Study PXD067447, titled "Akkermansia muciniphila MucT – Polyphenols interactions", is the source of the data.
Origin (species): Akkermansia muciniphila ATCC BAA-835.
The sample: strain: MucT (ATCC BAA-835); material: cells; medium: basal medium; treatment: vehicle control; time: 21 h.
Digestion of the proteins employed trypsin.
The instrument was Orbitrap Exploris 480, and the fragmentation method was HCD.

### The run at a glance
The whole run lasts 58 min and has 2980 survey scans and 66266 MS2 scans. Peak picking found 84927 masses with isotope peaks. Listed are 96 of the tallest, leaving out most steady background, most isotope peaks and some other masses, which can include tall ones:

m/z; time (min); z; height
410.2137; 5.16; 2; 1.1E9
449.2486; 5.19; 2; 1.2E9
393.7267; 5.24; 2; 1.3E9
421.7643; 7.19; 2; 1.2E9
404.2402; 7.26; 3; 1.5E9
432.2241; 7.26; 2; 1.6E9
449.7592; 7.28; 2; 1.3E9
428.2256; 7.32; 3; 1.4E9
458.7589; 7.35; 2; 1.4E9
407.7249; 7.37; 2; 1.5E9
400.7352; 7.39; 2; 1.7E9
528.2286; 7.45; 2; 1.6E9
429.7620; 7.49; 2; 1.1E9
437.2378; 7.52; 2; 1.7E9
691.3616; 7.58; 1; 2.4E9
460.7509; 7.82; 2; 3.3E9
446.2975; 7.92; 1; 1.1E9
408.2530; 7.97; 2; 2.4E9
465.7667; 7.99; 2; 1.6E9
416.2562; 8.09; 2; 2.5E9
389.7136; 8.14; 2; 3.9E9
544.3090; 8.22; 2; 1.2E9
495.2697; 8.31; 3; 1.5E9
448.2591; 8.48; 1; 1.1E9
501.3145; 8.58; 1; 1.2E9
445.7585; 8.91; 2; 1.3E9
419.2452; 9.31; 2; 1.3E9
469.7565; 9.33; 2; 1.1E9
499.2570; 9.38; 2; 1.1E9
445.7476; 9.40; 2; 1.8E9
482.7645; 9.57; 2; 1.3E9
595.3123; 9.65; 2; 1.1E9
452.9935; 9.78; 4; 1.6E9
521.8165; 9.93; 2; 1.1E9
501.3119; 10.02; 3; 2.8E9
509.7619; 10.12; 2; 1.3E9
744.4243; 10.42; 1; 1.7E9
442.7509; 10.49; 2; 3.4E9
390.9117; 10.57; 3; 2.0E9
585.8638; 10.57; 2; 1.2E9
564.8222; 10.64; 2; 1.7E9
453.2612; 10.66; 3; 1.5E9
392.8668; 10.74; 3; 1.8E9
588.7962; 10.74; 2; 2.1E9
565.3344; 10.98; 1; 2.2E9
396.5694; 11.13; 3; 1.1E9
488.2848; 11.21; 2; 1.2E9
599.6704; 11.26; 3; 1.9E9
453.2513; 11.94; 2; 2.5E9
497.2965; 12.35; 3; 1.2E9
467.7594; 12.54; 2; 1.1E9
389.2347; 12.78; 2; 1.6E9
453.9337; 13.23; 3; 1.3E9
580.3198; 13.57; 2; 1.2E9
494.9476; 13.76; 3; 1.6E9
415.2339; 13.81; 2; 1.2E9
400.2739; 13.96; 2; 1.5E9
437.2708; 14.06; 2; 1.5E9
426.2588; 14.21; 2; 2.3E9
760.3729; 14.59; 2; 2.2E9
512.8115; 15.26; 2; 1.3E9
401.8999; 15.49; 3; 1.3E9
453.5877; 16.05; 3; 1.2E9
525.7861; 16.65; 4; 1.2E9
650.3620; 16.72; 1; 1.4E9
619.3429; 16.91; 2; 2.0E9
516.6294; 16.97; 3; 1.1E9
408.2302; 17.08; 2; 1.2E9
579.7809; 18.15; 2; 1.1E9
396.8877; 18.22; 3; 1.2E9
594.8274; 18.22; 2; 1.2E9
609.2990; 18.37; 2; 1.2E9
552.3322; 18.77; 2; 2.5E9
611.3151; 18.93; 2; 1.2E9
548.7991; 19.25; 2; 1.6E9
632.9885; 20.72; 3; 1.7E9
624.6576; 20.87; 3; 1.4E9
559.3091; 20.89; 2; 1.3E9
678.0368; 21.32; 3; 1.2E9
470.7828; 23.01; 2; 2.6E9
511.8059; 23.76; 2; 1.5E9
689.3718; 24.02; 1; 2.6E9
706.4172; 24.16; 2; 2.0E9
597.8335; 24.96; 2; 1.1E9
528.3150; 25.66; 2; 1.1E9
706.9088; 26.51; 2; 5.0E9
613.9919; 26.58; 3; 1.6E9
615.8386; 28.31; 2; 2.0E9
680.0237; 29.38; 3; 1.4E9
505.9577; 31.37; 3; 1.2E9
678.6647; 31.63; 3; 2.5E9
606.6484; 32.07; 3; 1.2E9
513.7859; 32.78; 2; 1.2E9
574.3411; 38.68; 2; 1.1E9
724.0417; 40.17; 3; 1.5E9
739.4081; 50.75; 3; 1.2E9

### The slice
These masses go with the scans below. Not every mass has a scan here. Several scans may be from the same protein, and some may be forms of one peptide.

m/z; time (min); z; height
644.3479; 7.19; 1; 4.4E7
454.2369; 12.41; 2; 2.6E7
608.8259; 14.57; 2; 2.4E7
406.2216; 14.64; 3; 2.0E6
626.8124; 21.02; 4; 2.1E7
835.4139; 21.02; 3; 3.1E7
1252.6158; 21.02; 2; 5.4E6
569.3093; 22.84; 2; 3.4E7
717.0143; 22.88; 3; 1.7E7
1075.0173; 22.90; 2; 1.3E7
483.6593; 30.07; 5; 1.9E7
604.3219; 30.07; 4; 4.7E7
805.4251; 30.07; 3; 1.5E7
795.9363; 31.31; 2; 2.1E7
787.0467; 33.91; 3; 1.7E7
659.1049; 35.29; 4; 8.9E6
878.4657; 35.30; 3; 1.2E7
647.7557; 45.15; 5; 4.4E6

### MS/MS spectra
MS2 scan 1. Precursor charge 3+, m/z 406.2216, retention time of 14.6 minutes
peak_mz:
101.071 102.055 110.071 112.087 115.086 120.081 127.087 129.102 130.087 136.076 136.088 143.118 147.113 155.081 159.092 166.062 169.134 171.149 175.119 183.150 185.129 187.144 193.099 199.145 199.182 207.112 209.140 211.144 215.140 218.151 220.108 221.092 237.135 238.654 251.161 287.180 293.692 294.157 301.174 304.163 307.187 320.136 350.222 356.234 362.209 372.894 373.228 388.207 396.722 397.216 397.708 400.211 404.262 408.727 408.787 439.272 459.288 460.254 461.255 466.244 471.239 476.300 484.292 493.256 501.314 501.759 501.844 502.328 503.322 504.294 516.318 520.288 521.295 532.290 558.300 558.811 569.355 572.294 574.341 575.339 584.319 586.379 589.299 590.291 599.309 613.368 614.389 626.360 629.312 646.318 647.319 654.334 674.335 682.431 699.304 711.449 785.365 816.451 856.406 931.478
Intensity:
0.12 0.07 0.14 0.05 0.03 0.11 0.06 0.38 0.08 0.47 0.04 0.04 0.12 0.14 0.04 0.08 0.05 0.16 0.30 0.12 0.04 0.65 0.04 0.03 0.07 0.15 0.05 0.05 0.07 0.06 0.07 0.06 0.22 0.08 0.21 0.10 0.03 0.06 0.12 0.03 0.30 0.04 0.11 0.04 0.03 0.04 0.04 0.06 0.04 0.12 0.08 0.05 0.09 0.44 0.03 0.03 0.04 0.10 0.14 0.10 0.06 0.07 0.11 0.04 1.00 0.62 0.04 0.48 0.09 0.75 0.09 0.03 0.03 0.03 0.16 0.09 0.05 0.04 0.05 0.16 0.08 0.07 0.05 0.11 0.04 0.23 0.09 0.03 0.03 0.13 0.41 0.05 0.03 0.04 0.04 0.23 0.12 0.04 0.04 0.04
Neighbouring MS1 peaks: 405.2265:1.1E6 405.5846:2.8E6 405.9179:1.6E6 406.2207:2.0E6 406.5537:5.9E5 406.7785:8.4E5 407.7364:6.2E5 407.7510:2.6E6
Assignment: TLADQRWQAK, high
Source protein: Cysteine--tRNA ligase (cysS, B2UQX2)
Interpreted peaks: 187.144 (a2), 501.759 (y8++), 408.727 (y6++), 129.102 (y1-H2O), 558.300 (y9++), 147.113 (y1), 101.071 (imm(Q)), 466.244 (y7++), 130.087 (y1-NH3), 215.140 (b2), 218.151 (y2), 400.211 (precursor-H2O+++), 112.087 (imm(R-NH3)), 816.451 (y6), 931.478 (y7), 159.092 (imm(W)), 532.290 (y4)

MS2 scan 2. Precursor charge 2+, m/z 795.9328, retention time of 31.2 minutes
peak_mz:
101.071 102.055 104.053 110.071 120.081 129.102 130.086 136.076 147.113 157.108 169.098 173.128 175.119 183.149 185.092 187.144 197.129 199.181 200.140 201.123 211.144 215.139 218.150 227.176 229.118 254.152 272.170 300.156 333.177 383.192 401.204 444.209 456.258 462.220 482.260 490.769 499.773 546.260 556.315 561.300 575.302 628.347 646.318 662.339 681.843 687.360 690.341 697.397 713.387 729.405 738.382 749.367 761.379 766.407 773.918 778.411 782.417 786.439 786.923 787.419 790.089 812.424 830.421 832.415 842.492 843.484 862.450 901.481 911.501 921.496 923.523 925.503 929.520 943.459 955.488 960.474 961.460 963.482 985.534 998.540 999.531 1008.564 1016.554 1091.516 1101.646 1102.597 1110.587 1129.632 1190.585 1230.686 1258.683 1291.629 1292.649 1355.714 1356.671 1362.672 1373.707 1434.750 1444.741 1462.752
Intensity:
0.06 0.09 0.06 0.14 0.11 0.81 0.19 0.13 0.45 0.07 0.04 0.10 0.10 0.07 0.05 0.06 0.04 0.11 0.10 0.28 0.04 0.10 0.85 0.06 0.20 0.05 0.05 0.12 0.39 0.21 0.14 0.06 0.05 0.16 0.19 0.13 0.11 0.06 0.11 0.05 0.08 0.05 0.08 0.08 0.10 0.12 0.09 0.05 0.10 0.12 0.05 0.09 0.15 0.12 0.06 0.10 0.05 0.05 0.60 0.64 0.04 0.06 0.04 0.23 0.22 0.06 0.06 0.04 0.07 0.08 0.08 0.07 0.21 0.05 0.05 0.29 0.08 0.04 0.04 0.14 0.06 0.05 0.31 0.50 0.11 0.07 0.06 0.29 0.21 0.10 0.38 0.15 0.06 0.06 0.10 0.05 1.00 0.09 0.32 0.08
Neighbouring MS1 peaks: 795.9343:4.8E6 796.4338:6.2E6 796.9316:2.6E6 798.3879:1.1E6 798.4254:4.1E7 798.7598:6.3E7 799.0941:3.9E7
Assignment: RPLNFTLSSLEDAK, high
Source protein: Cysteine--tRNA ligase (cysS, B2UQX2)
Interpreted peaks: 1373.707 (b12), 218.150 (y2), 129.102 (y1-H2O), 787.419 (precursor-NH3++), 786.923 (precursor-H2O++), 147.113 (y1), 333.177 (y3), 1258.683 (b11), 1444.741 (b13), 1016.554 (b9), 1129.632 (b10), 201.123 (y2-NH3), 842.492 (b7), 929.520 (b8), 130.086 (y1-NH3), 482.260 (y9++), 462.220 (y4), 998.540 (b9-H2O), 687.360 (b12++), 729.405 (b6), 120.081 (imm(F)), 1101.646 (a10), 499.773 (b9-H2O++), 556.315 (b10-H2O++), 215.139 (int TL), 1230.686 (a11), 200.140 (y2-H2O), 1356.671 (b12-NH3), 1434.750 (y13), 749.367 (y7), 102.055 (imm(E)), 662.339 (y6), 575.302 (y5), 183.149 (int PL-CO), 911.501 (b8-H2O), 1355.714 (b12-H2O), 444.209 (y4-H2O), 999.531 (b9-NH3), 862.450 (y8), 187.144 (int TL-CO), 456.258 (b8-H2O++), 211.144 (int PL), 197.129 (int TL-H2O)

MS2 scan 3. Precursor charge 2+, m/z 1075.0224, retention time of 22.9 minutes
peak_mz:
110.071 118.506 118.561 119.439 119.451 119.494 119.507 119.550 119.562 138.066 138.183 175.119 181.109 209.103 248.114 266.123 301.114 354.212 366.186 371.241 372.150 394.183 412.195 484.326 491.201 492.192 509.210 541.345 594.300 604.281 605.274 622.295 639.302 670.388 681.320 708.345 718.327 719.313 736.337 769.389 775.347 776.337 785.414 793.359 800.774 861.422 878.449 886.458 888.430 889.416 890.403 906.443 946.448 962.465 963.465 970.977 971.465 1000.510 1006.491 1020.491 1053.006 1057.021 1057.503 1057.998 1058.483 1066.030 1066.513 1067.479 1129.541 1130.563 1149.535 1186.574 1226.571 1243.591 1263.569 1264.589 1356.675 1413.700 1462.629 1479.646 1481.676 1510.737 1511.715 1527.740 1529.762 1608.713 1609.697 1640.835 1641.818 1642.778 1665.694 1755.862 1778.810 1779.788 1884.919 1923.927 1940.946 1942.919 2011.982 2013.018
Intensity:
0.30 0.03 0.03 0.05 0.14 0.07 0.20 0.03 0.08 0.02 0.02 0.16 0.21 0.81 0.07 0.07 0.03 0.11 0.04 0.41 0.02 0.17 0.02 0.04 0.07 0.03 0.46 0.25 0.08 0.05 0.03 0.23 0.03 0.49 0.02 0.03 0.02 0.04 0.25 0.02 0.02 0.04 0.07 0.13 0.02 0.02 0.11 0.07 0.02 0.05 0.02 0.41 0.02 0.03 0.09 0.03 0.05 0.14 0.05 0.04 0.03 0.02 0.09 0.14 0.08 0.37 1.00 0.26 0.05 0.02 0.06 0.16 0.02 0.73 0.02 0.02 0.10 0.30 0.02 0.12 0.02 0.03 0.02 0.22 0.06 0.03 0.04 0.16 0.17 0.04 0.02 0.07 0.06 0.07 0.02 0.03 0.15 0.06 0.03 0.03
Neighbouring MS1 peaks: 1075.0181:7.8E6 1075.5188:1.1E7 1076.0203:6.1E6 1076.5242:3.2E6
Assignment: HAGQDLNGIGGENTDEGLPVR, high
Source protein: Peptidase M23 (Amuc_0253, B2UME7)
Interpreted peaks: 1066.513 (precursor-NH3++), 209.103 (b2), 1243.591 (y12), 670.388 (y6), 509.210 (b5), 371.241 (y3), 906.443 (b9), 110.071 (imm(H)), 1413.700 (y14), 736.337 (b7), 541.345 (y5), 622.295 (b6), 1527.740 (y15), 181.109 (a2), 394.183 (b4), 1186.574 (y11), 175.119 (y1), 1640.835 (y16), 1940.946 (y19), 1000.510 (y9), 793.359 (b8), 1479.646 (b15), 878.449 (a9), 354.212 (y3-NH3), 1356.675 (y13), 963.465 (b10), 594.300 (a6), 248.114 (b3-H2O), 886.458 (y8), 1755.862 (y17), 491.201 (b5-H2O), 266.123 (b3), 785.414 (y7), 1778.810 (b18), 1149.535 (b12), 889.416 (b9-NH3), 1129.541 (y10), 604.281 (b6-H2O), 1006.491 (y20++), 776.337 (b8-NH3), 484.326 (y4), 1020.491 (b11), 366.186 (a4), 719.313 (b7-NH3), 962.465 (y19-NH3++), 605.274 (b6-NH3), 492.192 (b5-NH3), 970.977 (y19++), 301.114 (int GQD), 708.345 (a7), 2011.982 (y20), 1923.927 (y19-NH3), 372.150 (int AGQD), 888.430 (b9-H2O), 1226.571 (y12-NH3), 1263.569 (b13), 1665.694 (b17), 718.327 (b7-H2O), 775.347 (b8-H2O), 1462.629 (b15-NH3), 946.448 (b10-NH3)

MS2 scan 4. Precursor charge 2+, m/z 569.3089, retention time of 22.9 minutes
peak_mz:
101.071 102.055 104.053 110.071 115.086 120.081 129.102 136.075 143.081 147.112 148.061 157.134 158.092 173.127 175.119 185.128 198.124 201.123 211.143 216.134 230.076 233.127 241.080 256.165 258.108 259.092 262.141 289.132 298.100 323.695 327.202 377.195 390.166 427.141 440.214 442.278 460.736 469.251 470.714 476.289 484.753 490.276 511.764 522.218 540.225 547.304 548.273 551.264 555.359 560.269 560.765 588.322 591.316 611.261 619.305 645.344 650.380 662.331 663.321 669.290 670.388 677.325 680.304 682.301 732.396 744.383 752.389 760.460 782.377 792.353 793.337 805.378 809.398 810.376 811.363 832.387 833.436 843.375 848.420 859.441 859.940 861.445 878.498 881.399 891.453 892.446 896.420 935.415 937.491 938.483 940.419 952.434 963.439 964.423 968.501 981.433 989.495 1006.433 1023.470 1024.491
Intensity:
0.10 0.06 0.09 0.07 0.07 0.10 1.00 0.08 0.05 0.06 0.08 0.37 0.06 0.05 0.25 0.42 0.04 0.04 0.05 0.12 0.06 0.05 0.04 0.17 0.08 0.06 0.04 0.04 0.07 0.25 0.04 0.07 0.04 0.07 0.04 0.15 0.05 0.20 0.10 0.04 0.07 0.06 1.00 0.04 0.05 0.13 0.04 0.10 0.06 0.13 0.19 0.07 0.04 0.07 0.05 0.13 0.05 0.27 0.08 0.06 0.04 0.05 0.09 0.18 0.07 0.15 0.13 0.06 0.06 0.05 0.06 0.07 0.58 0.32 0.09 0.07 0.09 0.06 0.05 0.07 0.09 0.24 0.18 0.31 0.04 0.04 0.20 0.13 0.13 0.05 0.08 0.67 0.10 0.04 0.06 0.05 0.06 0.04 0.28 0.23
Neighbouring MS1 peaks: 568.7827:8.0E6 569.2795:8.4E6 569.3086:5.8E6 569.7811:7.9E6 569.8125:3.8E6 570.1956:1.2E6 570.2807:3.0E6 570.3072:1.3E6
Assignment: LSKFDMQLR, high
Source protein: Cysteine--tRNA ligase (cysS, B2UQX2)
Interpreted peaks: 809.398 (y6), 662.331 (y5), 175.119 (y1), 469.251 (y7++), 547.304 (y4), 937.491 (y7), 101.071 (imm(Q)), 120.081 (imm(F)), 104.053 (imm(M)), 158.092 (y1-NH3), 173.127 (a2), 460.736 (y7-NH3++), 201.123 (b2), 591.316 (b5), 476.289 (b4)

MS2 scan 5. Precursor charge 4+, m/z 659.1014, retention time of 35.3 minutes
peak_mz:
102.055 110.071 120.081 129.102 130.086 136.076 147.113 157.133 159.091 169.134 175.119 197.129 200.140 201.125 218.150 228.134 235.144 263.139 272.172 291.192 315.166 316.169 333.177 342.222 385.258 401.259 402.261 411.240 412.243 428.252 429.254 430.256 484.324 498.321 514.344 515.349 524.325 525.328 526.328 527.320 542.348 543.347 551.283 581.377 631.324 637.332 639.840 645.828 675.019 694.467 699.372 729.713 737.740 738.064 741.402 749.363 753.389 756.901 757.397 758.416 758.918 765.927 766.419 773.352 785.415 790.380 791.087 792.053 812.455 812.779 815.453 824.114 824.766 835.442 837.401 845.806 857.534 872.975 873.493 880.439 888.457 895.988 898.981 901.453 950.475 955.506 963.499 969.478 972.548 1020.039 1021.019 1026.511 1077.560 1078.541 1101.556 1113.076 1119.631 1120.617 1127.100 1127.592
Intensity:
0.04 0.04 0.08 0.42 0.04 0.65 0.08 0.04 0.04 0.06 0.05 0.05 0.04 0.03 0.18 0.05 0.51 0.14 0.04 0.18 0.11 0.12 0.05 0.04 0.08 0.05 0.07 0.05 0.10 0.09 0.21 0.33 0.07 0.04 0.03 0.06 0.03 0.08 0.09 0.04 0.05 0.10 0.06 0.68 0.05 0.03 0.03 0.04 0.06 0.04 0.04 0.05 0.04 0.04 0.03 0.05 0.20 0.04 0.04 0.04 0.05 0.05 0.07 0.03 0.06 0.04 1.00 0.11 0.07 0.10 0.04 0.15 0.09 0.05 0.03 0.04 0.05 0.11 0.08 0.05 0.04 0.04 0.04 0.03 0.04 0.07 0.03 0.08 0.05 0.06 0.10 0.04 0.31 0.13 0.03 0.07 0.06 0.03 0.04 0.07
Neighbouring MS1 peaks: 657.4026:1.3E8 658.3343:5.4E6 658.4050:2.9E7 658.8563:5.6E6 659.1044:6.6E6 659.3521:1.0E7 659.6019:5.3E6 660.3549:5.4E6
Relative to scan 2, this peptide measures about 1042.53 Da heavier. Recurring here: that scan's y1, y2, y3 and y7.
Assignment: YVLAGGYYRRPLNFTLSSLEDAK, fairly high
Source protein: Cysteine--tRNA ligase (cysS, B2UQX2)
Interpreted peaks: 791.087 (y21+++), 136.076 (imm(Y)), 235.144 (a2), 129.102 (y1-H2O), 429.254 (b4-H2O), 753.389 (y20+++), 218.150 (y2), 824.114 (y22+++), 263.139 (b2), 315.166 (y3-H2O), 147.113 (y1), 120.081 (imm(F)), 955.506 (y16++), 729.713 (y19+++), 749.363 (y7), 333.177 (y3), 228.134 (int LN), 130.086 (y1-NH3), 200.140 (y2-H2O), 102.055 (imm(E)), 1026.511 (b9-NH3), 201.125 (y2-NH3), 639.840 (b11-H2O++), 637.332 (y16+++), 963.499 (y9)
Likely interfering peptide: KPMTEEGKSLPWKFDYLPVIPR/4 at m/z 658.61, with 175.119 (y1), 272.172 (y2), 385.258 (y3), 484.324 (y4), 581.377 (y5), 773.352 (b7), 972.548 (y8), 1101.556 (b10)

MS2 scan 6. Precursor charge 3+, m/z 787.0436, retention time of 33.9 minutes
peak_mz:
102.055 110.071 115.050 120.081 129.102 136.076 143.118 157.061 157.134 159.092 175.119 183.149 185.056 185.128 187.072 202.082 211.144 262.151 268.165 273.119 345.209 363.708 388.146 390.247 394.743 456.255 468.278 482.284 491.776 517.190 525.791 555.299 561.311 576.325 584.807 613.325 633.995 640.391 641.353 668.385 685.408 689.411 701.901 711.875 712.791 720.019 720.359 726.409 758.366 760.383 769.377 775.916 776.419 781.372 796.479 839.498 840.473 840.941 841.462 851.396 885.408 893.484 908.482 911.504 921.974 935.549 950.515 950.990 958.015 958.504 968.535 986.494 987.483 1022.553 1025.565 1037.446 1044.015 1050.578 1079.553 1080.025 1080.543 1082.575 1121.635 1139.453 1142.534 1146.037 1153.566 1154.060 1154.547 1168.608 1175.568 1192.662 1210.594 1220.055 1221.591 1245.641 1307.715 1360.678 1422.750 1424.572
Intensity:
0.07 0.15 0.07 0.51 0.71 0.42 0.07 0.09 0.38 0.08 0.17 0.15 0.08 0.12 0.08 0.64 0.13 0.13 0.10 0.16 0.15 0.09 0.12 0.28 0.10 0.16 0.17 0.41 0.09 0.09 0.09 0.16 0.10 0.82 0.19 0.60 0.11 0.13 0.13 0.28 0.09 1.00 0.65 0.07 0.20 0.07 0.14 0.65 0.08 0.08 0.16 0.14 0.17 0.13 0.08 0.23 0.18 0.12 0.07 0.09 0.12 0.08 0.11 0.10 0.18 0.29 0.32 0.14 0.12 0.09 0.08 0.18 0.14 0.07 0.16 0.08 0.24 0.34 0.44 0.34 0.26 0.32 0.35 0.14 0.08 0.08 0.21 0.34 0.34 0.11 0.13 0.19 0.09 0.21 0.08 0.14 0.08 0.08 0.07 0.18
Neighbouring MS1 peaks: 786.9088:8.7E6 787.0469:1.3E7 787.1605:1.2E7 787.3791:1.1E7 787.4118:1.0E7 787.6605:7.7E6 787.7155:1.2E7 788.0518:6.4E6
Assignment: SNADEYEKDSVADFVLWKSR, high
Source protein: Cysteine--tRNA ligase (cysS, B2UQX2)
Interpreted peaks: 689.411 (y5), 576.325 (y4), 202.082 (b2), 120.081 (imm(F)), 136.076 (imm(Y)), 1050.578 (y8), 935.549 (y7), 390.247 (y3), 1044.015 (y17++), 712.791 (b13++), 986.494 (y16++), 921.974 (y15++), 1424.572 (b13), 175.119 (y1), 776.419 (y13++ iso1), 468.278 (y7++), 273.119 (b3), 345.209 (y5++), 720.359 (y18+++ iso1), 1139.453 (b10), 775.916 (y13++), 781.372 (precursor-NH3+++), 262.151 (y2), 388.146 (b4), 561.311 (y9++), 394.743 (y6++), 525.791 (y8++), 517.190 (b5), 185.056 (b2-NH3), 1307.715 (y11), 159.092 (imm(W)), 711.875 (y12++), 102.055 (imm(E)), 1422.750 (y12), 720.019 (y18+++)
Likely interfering peptide: RGQVNLKDAADIKNNFDYGGEILMGHLR/4 at m/z 786.91, with 482.284 (y4), 555.299 (b5), 613.325 (y5), 668.385 (b6), 726.409 (y6), 796.479 (b7), 839.498 (y7), 911.504 (b8), 968.535 (y8), 1082.575 (y10), 1168.608 (b11), 1245.641 (y11), 1360.678 (y12)

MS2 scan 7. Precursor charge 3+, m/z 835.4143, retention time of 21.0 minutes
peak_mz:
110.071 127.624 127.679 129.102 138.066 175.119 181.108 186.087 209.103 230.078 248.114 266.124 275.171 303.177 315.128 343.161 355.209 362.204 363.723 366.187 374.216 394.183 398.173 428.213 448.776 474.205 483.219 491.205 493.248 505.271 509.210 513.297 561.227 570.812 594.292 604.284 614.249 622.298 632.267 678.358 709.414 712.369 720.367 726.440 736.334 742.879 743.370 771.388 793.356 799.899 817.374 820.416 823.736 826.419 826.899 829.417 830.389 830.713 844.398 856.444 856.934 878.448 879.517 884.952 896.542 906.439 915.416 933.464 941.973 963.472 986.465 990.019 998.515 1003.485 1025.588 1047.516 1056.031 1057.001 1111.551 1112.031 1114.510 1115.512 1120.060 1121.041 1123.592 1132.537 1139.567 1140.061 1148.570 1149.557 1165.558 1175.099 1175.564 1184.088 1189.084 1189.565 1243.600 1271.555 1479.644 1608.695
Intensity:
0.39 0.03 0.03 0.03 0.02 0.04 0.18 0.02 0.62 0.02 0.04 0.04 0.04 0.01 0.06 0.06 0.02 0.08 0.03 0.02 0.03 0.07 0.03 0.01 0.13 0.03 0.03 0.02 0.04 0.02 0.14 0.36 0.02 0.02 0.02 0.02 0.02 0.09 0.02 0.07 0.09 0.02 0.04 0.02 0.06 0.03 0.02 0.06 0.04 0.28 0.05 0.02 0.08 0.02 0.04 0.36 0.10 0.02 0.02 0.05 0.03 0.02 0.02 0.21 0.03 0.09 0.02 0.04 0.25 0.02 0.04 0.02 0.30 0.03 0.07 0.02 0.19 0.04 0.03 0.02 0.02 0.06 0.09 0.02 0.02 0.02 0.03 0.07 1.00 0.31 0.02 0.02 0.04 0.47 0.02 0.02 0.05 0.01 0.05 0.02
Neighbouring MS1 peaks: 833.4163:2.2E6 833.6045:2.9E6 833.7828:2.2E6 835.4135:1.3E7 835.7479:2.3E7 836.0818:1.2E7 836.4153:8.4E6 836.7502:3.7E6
Against scan 3, the neutral mass is about 355.19 Da heavier. Shared peaks include that scan's b5, b6, b7, b8, b9, b10, b15 and y1. Shifted by that mass, divided by the ion's charge: scan 3's y3 to 726.440 (y7 here), y5 to 896.542 (y9 here), y6 to 1025.588 (y10 here), y19++ to 1148.570 (y23++ here), y20++ to 1184.088 (y24++ here).
Assignment: HAGQDLNGIGGENTDEGLPVRAAGR, high
Source protein: Peptidase M23 (Amuc_0253, B2UME7)
Interpreted peaks: 1148.570 (y23++), 209.103 (b2), 1184.088 (y24++), 110.071 (imm(H)), 829.417 (precursor-H2O+++), 513.297 (y10++), 998.515 (y20++), 799.899 (y16++), 941.973 (y19++), 884.952 (y18++), 1056.031 (y21++), 181.108 (a2), 509.210 (b5), 448.776 (y9++), 709.414 (y7-NH3), 622.298 (b6), 906.439 (b9), 1120.060 (y22++), 394.183 (b4), 1140.061 (y23-NH3++), 678.358 (y13++), 1025.588 (y10), 736.334 (b7), 343.161 (int DLN), 771.388 (y15++), 1479.644 (b15), 856.444 (y17++), 266.124 (b3), 1057.001 (b21-H2O++), 248.114 (b3-H2O), 175.119 (y1), 793.356 (b8), 1175.564 (y24-NH3++), 933.464 (y19-NH3++), 363.723 (y7++), 1111.551 (y22-NH3++), 1139.567 (y23-H2O++), 896.542 (y9), 742.879 (y14++), 374.216 (y4), 879.517 (y9-NH3), 491.205 (b5-H2O), 1047.516 (y21-NH3++), 726.440 (y7), 355.209 (y7-NH3++), 570.812 (y11++), 186.087 (int GQ), 604.284 (b6-H2O), 1165.558 (b24++), 366.187 (a4), 1123.592 (y11-NH3), 963.472 (b10), 878.448 (a9), 1608.695 (b16), 303.177 (y3)

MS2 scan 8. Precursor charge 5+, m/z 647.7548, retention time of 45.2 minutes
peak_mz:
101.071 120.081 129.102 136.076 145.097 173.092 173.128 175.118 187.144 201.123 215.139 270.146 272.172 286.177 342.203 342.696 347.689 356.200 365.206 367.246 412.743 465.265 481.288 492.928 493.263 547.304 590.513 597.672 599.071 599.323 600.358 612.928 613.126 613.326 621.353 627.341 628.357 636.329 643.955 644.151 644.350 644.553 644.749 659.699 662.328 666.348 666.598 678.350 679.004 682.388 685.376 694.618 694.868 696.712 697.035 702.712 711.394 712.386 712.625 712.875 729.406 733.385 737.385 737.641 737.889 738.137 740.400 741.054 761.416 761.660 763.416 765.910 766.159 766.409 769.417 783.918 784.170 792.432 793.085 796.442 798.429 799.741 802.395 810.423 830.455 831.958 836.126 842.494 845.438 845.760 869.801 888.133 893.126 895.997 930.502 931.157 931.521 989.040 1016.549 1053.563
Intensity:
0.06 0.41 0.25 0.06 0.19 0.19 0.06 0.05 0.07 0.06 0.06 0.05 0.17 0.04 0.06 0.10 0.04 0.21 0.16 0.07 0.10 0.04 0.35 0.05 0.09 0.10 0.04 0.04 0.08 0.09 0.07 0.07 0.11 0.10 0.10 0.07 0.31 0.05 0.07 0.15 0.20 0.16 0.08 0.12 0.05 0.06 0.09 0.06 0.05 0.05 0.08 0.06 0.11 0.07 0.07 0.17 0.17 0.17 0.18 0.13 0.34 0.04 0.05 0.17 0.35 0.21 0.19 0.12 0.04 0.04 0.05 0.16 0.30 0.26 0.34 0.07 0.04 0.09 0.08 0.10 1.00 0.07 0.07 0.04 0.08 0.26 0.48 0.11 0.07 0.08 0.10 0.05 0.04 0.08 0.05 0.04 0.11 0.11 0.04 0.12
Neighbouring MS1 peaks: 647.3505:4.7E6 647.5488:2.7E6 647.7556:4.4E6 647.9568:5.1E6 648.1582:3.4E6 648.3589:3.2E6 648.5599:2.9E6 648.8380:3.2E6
Relative to scan 2, the neutral mass is about 1643.89 Da heavier. The peaks in common include scan 2's b6, b7 and b9.
Assignment: RPLNFTLSSLEDAKAALNRLSKFDMQLR, high
Source protein: Cysteine--tRNA ligase (cysS, B2UQX2)
Interpreted peaks: 798.429 (y21+++), 836.126 (y22+++), 120.081 (imm(F)), 481.288 (b4), 729.406 (b6), 769.417 (y20+++), 628.357 (b5), 831.958 (y14++), 356.200 (b6-H2O++), 644.350 (precursor-NH3^5), 740.400 (y19+++), 702.712 (y18+++), 711.394 (b6-H2O), 712.386 (b6-NH3), 644.553 (precursor-NH3^5 iso1), 365.206 (b6++), 644.151 (precursor-H2O^5), 1053.563 (y18++), 659.699 (y17+++), 931.521 (y16++), 842.494 (b7), 989.040 (y17++), 412.743 (b7-H2O++), 621.353 (y16+++), 547.304 (y4), 869.801 (y23+++), 796.442 (y13++), 895.997 (y15++), 644.749 (precursor-NH3^5 iso2), 367.246 (b3), 187.144 (int TL-CO), 678.350 (b12-H2O++), 215.139 (int TL), 201.123 (int LS), 173.128 (int LS-CO), 101.071 (imm(Q)), 662.328 (y5), 175.118 (y1), 1016.549 (b9), 465.265 (b8++), 597.672 (y15+++)

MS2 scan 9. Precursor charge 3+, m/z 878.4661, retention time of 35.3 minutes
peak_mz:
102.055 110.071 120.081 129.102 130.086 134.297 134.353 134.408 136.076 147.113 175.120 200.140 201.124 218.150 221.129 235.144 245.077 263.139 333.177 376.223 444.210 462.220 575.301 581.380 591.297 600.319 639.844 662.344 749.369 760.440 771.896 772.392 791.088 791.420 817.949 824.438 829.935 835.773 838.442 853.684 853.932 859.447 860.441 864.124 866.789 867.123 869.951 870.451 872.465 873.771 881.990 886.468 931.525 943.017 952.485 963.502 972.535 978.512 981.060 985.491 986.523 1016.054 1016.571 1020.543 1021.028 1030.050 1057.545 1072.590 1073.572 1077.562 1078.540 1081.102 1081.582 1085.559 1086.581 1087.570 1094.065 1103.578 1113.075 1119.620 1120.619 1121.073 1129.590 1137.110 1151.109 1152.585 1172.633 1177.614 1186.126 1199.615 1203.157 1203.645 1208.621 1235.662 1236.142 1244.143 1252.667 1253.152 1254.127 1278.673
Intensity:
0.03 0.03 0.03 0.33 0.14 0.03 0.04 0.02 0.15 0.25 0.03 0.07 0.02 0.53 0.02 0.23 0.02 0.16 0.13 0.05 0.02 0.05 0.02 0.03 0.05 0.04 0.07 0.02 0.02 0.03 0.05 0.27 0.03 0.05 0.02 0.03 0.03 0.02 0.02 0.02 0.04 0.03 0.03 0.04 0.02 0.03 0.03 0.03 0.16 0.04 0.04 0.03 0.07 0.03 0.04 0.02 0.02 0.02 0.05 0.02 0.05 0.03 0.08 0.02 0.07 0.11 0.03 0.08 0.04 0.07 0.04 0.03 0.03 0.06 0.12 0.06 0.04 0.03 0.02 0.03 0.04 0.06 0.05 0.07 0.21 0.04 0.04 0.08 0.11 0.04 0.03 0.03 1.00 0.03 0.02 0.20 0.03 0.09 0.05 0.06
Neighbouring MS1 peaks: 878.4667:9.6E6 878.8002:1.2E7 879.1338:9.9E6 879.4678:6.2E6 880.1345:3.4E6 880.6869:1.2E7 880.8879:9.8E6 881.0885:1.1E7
Same neutral mass as scan 5, in a different charge state and at about the same time. Recurring here: scan 5's b2, y1, y2, y3, y7, y9 and y21+++.
Assignment: YVLAGGYYRRPLNFTLSSLEDAK, high
Source protein: Cysteine--tRNA ligase (cysS, B2UQX2)
Interpreted peaks: 1208.621 (b21++), 218.150 (y2), 129.102 (y1-H2O), 147.113 (y1), 235.144 (a2), 1151.109 (b20++), 1244.143 (b22++), 872.465 (precursor-H2O+++), 263.139 (b2), 136.076 (imm(Y)), 130.086 (y1-NH3), 333.177 (y3), 1086.581 (b19++), 1030.050 (b18++), 1186.126 (y21++), 1177.614 (y21-NH3++), 1021.028 (b18-H2O++), 639.844 (b11-H2O++), 200.140 (y2-H2O), 1278.673 (b11-H2O), 1121.073 (y20-NH3++), 1085.559 (y19-NH3++), 986.523 (b17++), 791.420 (y21+++ iso1), 376.223 (b3), 462.220 (y4), 1129.590 (y20++), 600.319 (b10++), 1094.065 (y19++), 102.055 (imm(E)), 886.468 (b15++), 120.081 (imm(F)), 943.017 (b16++), 791.088 (y21+++), 1235.662 (y22++), 749.369 (y7), 201.124 (y2-NH3), 245.077 (int ED), 963.502 (y9), 444.210 (y4-H2O), 575.301 (y5)

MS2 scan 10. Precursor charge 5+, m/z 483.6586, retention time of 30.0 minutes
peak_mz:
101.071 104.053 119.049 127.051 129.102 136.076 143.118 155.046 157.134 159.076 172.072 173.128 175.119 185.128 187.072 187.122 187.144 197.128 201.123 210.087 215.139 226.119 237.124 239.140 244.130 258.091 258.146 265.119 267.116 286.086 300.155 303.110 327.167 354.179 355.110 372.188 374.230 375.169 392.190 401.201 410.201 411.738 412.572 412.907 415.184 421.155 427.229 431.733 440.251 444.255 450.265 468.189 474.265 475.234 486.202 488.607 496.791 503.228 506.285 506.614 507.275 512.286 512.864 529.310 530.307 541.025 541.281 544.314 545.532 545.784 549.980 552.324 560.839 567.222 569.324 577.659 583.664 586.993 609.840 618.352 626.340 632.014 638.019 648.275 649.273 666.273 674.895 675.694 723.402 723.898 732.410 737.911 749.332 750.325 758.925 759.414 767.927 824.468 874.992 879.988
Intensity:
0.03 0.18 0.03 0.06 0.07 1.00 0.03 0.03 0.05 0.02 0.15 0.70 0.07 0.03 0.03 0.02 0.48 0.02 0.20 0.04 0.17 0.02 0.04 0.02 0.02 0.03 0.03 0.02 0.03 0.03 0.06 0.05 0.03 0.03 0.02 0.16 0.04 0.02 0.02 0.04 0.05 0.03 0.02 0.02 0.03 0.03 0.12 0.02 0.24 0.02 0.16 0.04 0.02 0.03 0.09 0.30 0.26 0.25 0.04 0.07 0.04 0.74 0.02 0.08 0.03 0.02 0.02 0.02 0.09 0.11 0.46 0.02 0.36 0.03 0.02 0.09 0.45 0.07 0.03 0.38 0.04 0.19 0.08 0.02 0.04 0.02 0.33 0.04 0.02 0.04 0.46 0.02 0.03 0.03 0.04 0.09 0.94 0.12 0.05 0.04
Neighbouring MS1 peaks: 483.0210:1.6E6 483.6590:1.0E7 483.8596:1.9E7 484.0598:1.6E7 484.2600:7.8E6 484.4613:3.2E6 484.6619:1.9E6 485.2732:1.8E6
Assignment: SLGNMYTLADLDKLGHRPSAVR, high
Source protein: Cysteine--tRNA ligase (cysS, B2UQX2)
Interpreted peaks: 136.076 (imm(Y)), 767.927 (y14++), 512.286 (y14+++), 173.128 (a2), 187.144 (int TL-CO), 732.410 (y13++), 549.980 (y15+++), 583.664 (y16+++), 618.352 (y11++), 560.839 (y10++), 674.895 (y12++), 488.607 (y13+++), 496.791 (y9++), 503.228 (b5), 440.251 (y8++), 201.123 (b2), 104.053 (imm(M)), 215.139 (int TL), 450.265 (y12+++), 372.188 (b4), 172.072 (int GN), 824.468 (y15++), 759.414 (y14-NH3++), 486.202 (b5-NH3), 638.019 (y17+++), 529.310 (y5), 175.119 (y1), 300.155 (int LAD), 157.134 (int LA-CO), 874.992 (y16++), 303.110 (int GNM), 723.898 (y13-NH3++), 374.230 (y10+++), 401.201 (int TLAD), 237.124 (int YT-CO), 758.925 (y14-H2O++), 411.738 (y7++), 609.840 (y11-NH3++), 185.128 (int LA), 749.332 (b7-H2O), 187.072 (int AD), 475.234 (a5), 354.179 (b4-H2O), 258.146 (b3), 415.184 (int ADLD), 265.119 (int YT), 723.402 (y13-H2O++), 412.907 (y11+++ iso1), 412.572 (y11+++), 552.324 (y10-NH3++), 159.076 (int SA), 244.130 (int DK), 431.733 (y8-NH3++), 648.275 (b6-H2O), 197.128 (int TL-H2O)

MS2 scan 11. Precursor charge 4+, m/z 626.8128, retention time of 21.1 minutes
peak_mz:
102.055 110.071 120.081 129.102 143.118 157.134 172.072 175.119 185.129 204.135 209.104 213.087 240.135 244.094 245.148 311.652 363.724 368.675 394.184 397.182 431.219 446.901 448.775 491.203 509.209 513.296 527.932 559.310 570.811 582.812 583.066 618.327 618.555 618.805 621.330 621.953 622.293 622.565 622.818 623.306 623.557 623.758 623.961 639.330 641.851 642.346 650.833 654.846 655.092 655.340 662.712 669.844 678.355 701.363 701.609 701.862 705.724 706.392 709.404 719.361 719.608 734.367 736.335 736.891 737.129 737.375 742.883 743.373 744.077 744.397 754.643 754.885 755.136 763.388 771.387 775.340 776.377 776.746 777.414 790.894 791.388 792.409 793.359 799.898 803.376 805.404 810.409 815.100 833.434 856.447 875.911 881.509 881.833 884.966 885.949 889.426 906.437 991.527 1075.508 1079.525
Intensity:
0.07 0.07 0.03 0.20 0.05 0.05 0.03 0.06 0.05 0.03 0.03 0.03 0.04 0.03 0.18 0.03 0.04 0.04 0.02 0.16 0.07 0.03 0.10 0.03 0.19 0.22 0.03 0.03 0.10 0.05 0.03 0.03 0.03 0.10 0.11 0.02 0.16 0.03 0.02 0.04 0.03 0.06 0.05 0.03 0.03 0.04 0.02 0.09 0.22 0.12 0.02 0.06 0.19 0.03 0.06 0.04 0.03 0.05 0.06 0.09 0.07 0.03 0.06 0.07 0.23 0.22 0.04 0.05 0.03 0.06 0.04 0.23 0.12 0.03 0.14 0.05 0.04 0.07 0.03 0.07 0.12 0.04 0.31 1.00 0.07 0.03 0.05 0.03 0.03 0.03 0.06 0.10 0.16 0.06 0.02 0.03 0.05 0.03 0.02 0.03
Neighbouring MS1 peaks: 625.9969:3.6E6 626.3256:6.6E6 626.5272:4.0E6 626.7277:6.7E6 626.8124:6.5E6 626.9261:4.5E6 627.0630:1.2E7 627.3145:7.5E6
The same neutral mass as scan 7, at another charge and at about the same time. Shared peaks include that scan's y10++, y11++, y13++, y14++, y15++, y16++, y17++ and y18++.
Assignment: HAGQDLNGIGGENTDEGLPVRAAGR, high
Source protein: Peptidase M23 (Amuc_0253, B2UME7)
Interpreted peaks: 799.898 (y16++), 793.359 (b8), 513.296 (y10++), 509.209 (b5), 678.355 (y13++), 397.182 (b8++), 622.293 (b6), 771.387 (y15++), 791.388 (y16-NH3++), 621.330 (y12++), 448.775 (y9++), 570.811 (y11++), 790.894 (y16-H2O++), 110.071 (imm(H)), 102.055 (imm(E)), 884.966 (y18++), 175.119 (y1), 736.335 (b7), 709.404 (y7-NH3), 669.844 (y13-NH3++), 775.340 (b8-H2O), 906.437 (b9), 742.883 (y14++), 368.675 (b7++), 363.724 (y7++), 622.565 (precursor-NH3++++), 856.447 (y17++), 244.094 (int QD), 311.652 (b6++), 209.104 (b2), 172.072 (int NG), 491.203 (b5-H2O), 734.367 (y14-NH3++), 889.426 (b9-NH3), 622.818 (precursor-NH3++++ iso1), 394.184 (b4)

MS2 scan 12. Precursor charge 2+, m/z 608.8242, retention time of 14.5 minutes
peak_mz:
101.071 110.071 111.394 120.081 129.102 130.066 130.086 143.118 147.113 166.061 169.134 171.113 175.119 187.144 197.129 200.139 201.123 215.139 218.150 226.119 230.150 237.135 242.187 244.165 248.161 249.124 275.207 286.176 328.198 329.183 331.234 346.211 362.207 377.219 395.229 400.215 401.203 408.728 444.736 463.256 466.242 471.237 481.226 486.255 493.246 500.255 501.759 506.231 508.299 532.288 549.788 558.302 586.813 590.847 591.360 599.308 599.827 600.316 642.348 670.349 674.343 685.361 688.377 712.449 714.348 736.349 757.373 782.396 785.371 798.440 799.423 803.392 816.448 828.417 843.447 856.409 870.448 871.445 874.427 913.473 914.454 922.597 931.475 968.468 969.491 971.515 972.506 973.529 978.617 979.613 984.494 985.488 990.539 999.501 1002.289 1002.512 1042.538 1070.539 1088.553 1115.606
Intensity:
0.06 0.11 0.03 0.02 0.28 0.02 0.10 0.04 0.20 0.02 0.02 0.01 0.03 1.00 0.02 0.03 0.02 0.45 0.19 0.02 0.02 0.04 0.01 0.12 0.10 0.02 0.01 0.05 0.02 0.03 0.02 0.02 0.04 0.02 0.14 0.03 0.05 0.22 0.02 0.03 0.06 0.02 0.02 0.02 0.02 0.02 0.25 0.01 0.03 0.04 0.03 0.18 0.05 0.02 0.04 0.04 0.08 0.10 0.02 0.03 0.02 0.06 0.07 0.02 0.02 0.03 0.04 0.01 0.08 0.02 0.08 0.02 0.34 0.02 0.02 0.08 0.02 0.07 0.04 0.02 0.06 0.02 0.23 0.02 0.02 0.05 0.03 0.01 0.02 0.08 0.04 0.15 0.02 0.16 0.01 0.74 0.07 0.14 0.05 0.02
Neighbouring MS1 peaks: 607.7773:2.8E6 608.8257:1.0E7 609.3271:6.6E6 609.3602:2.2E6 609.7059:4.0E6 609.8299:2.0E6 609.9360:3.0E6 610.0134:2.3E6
Same neutral mass as scan 1, at another charge and at about the same time. The peaks in common include scan 1's y2, y4, y6, y6++, y7, y7++, y8++ and y9++.
Assignment: TLADQRWQAK, high
Source protein: Cysteine--tRNA ligase (cysS, B2UQX2)
Interpreted peaks: 187.144 (a2), 1002.512 (y8), 215.139 (b2), 816.448 (y6), 129.102 (y1-H2O), 501.759 (y8++), 931.475 (y7), 408.728 (y6++), 147.113 (y1), 218.150 (y2), 558.302 (y9++), 999.501 (b8), 985.488 (y8-NH3), 1070.539 (b9), 600.316 (precursor-NH3++), 130.086 (y1-NH3), 799.423 (y6-NH3), 871.445 (b7), 1042.538 (a9), 685.361 (b6), 466.242 (y7++), 914.454 (y7-NH3), 101.071 (imm(Q)), 286.176 (b3), 401.203 (b4), 532.288 (y4), 984.494 (y8-H2O), 599.308 (int QRWQ), 200.139 (y2-H2O), 400.215 (y6-NH3++), 329.183 (y3-NH3), 549.788 (y9-NH3++), 493.246 (y8-NH3++), 913.473 (y7-H2O), 346.211 (y3), 1115.606 (y9), 500.255 (b8++), 843.447 (a7), 328.198 (y3-H2O), 201.123 (y2-NH3), 197.129 (b2-H2O)

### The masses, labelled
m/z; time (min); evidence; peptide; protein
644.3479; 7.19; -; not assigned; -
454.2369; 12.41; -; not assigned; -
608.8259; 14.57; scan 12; TLADQRWQAK; cysS
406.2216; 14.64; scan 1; TLADQRWQAK; cysS
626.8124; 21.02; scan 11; HAGQDLNGIGGENTDEGLPVRAAGR; Peptidase M23 (B2UME7)
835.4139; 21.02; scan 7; HAGQDLNGIGGENTDEGLPVRAAGR; Peptidase M23 (B2UME7)
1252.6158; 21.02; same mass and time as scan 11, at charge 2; HAGQDLNGIGGENTDEGLPVRAAGR; Peptidase M23 (B2UME7)
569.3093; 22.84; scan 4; LSKFDMQLR; cysS
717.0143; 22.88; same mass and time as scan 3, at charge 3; HAGQDLNGIGGENTDEGLPVR; Peptidase M23 (B2UME7)
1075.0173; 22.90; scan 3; HAGQDLNGIGGENTDEGLPVR; Peptidase M23 (B2UME7)
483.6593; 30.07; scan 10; SLGNMYTLADLDKLGHRPSAVR; cysS
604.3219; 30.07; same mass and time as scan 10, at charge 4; SLGNMYTLADLDKLGHRPSAVR; cysS
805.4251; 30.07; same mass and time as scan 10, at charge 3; SLGNMYTLADLDKLGHRPSAVR; cysS
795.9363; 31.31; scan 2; RPLNFTLSSLEDAK; cysS
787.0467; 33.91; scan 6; SNADEYEKDSVADFVLWKSR; cysS
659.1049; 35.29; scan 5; YVLAGGYYRRPLNFTLSSLEDAK; cysS
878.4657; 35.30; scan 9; YVLAGGYYRRPLNFTLSSLEDAK; cysS
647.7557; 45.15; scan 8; RPLNFTLSSLEDAKAALNRLSKFDMQLR; cysS

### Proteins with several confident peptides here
- Scans 1, 2, 4, 5, 6, 8, 9, 10 and 12: 7 peptides of Cysteine--tRNA ligase (cysS, B2UQX2). These scans cover residues 173-192, 277-335 and 428-437 of its 471 residues.
- Scans 3, 7 and 11: 2 peptides of Peptidase M23 (Amuc_0253, B2UME7). These scans cover residues 106-130 of its 289 residues.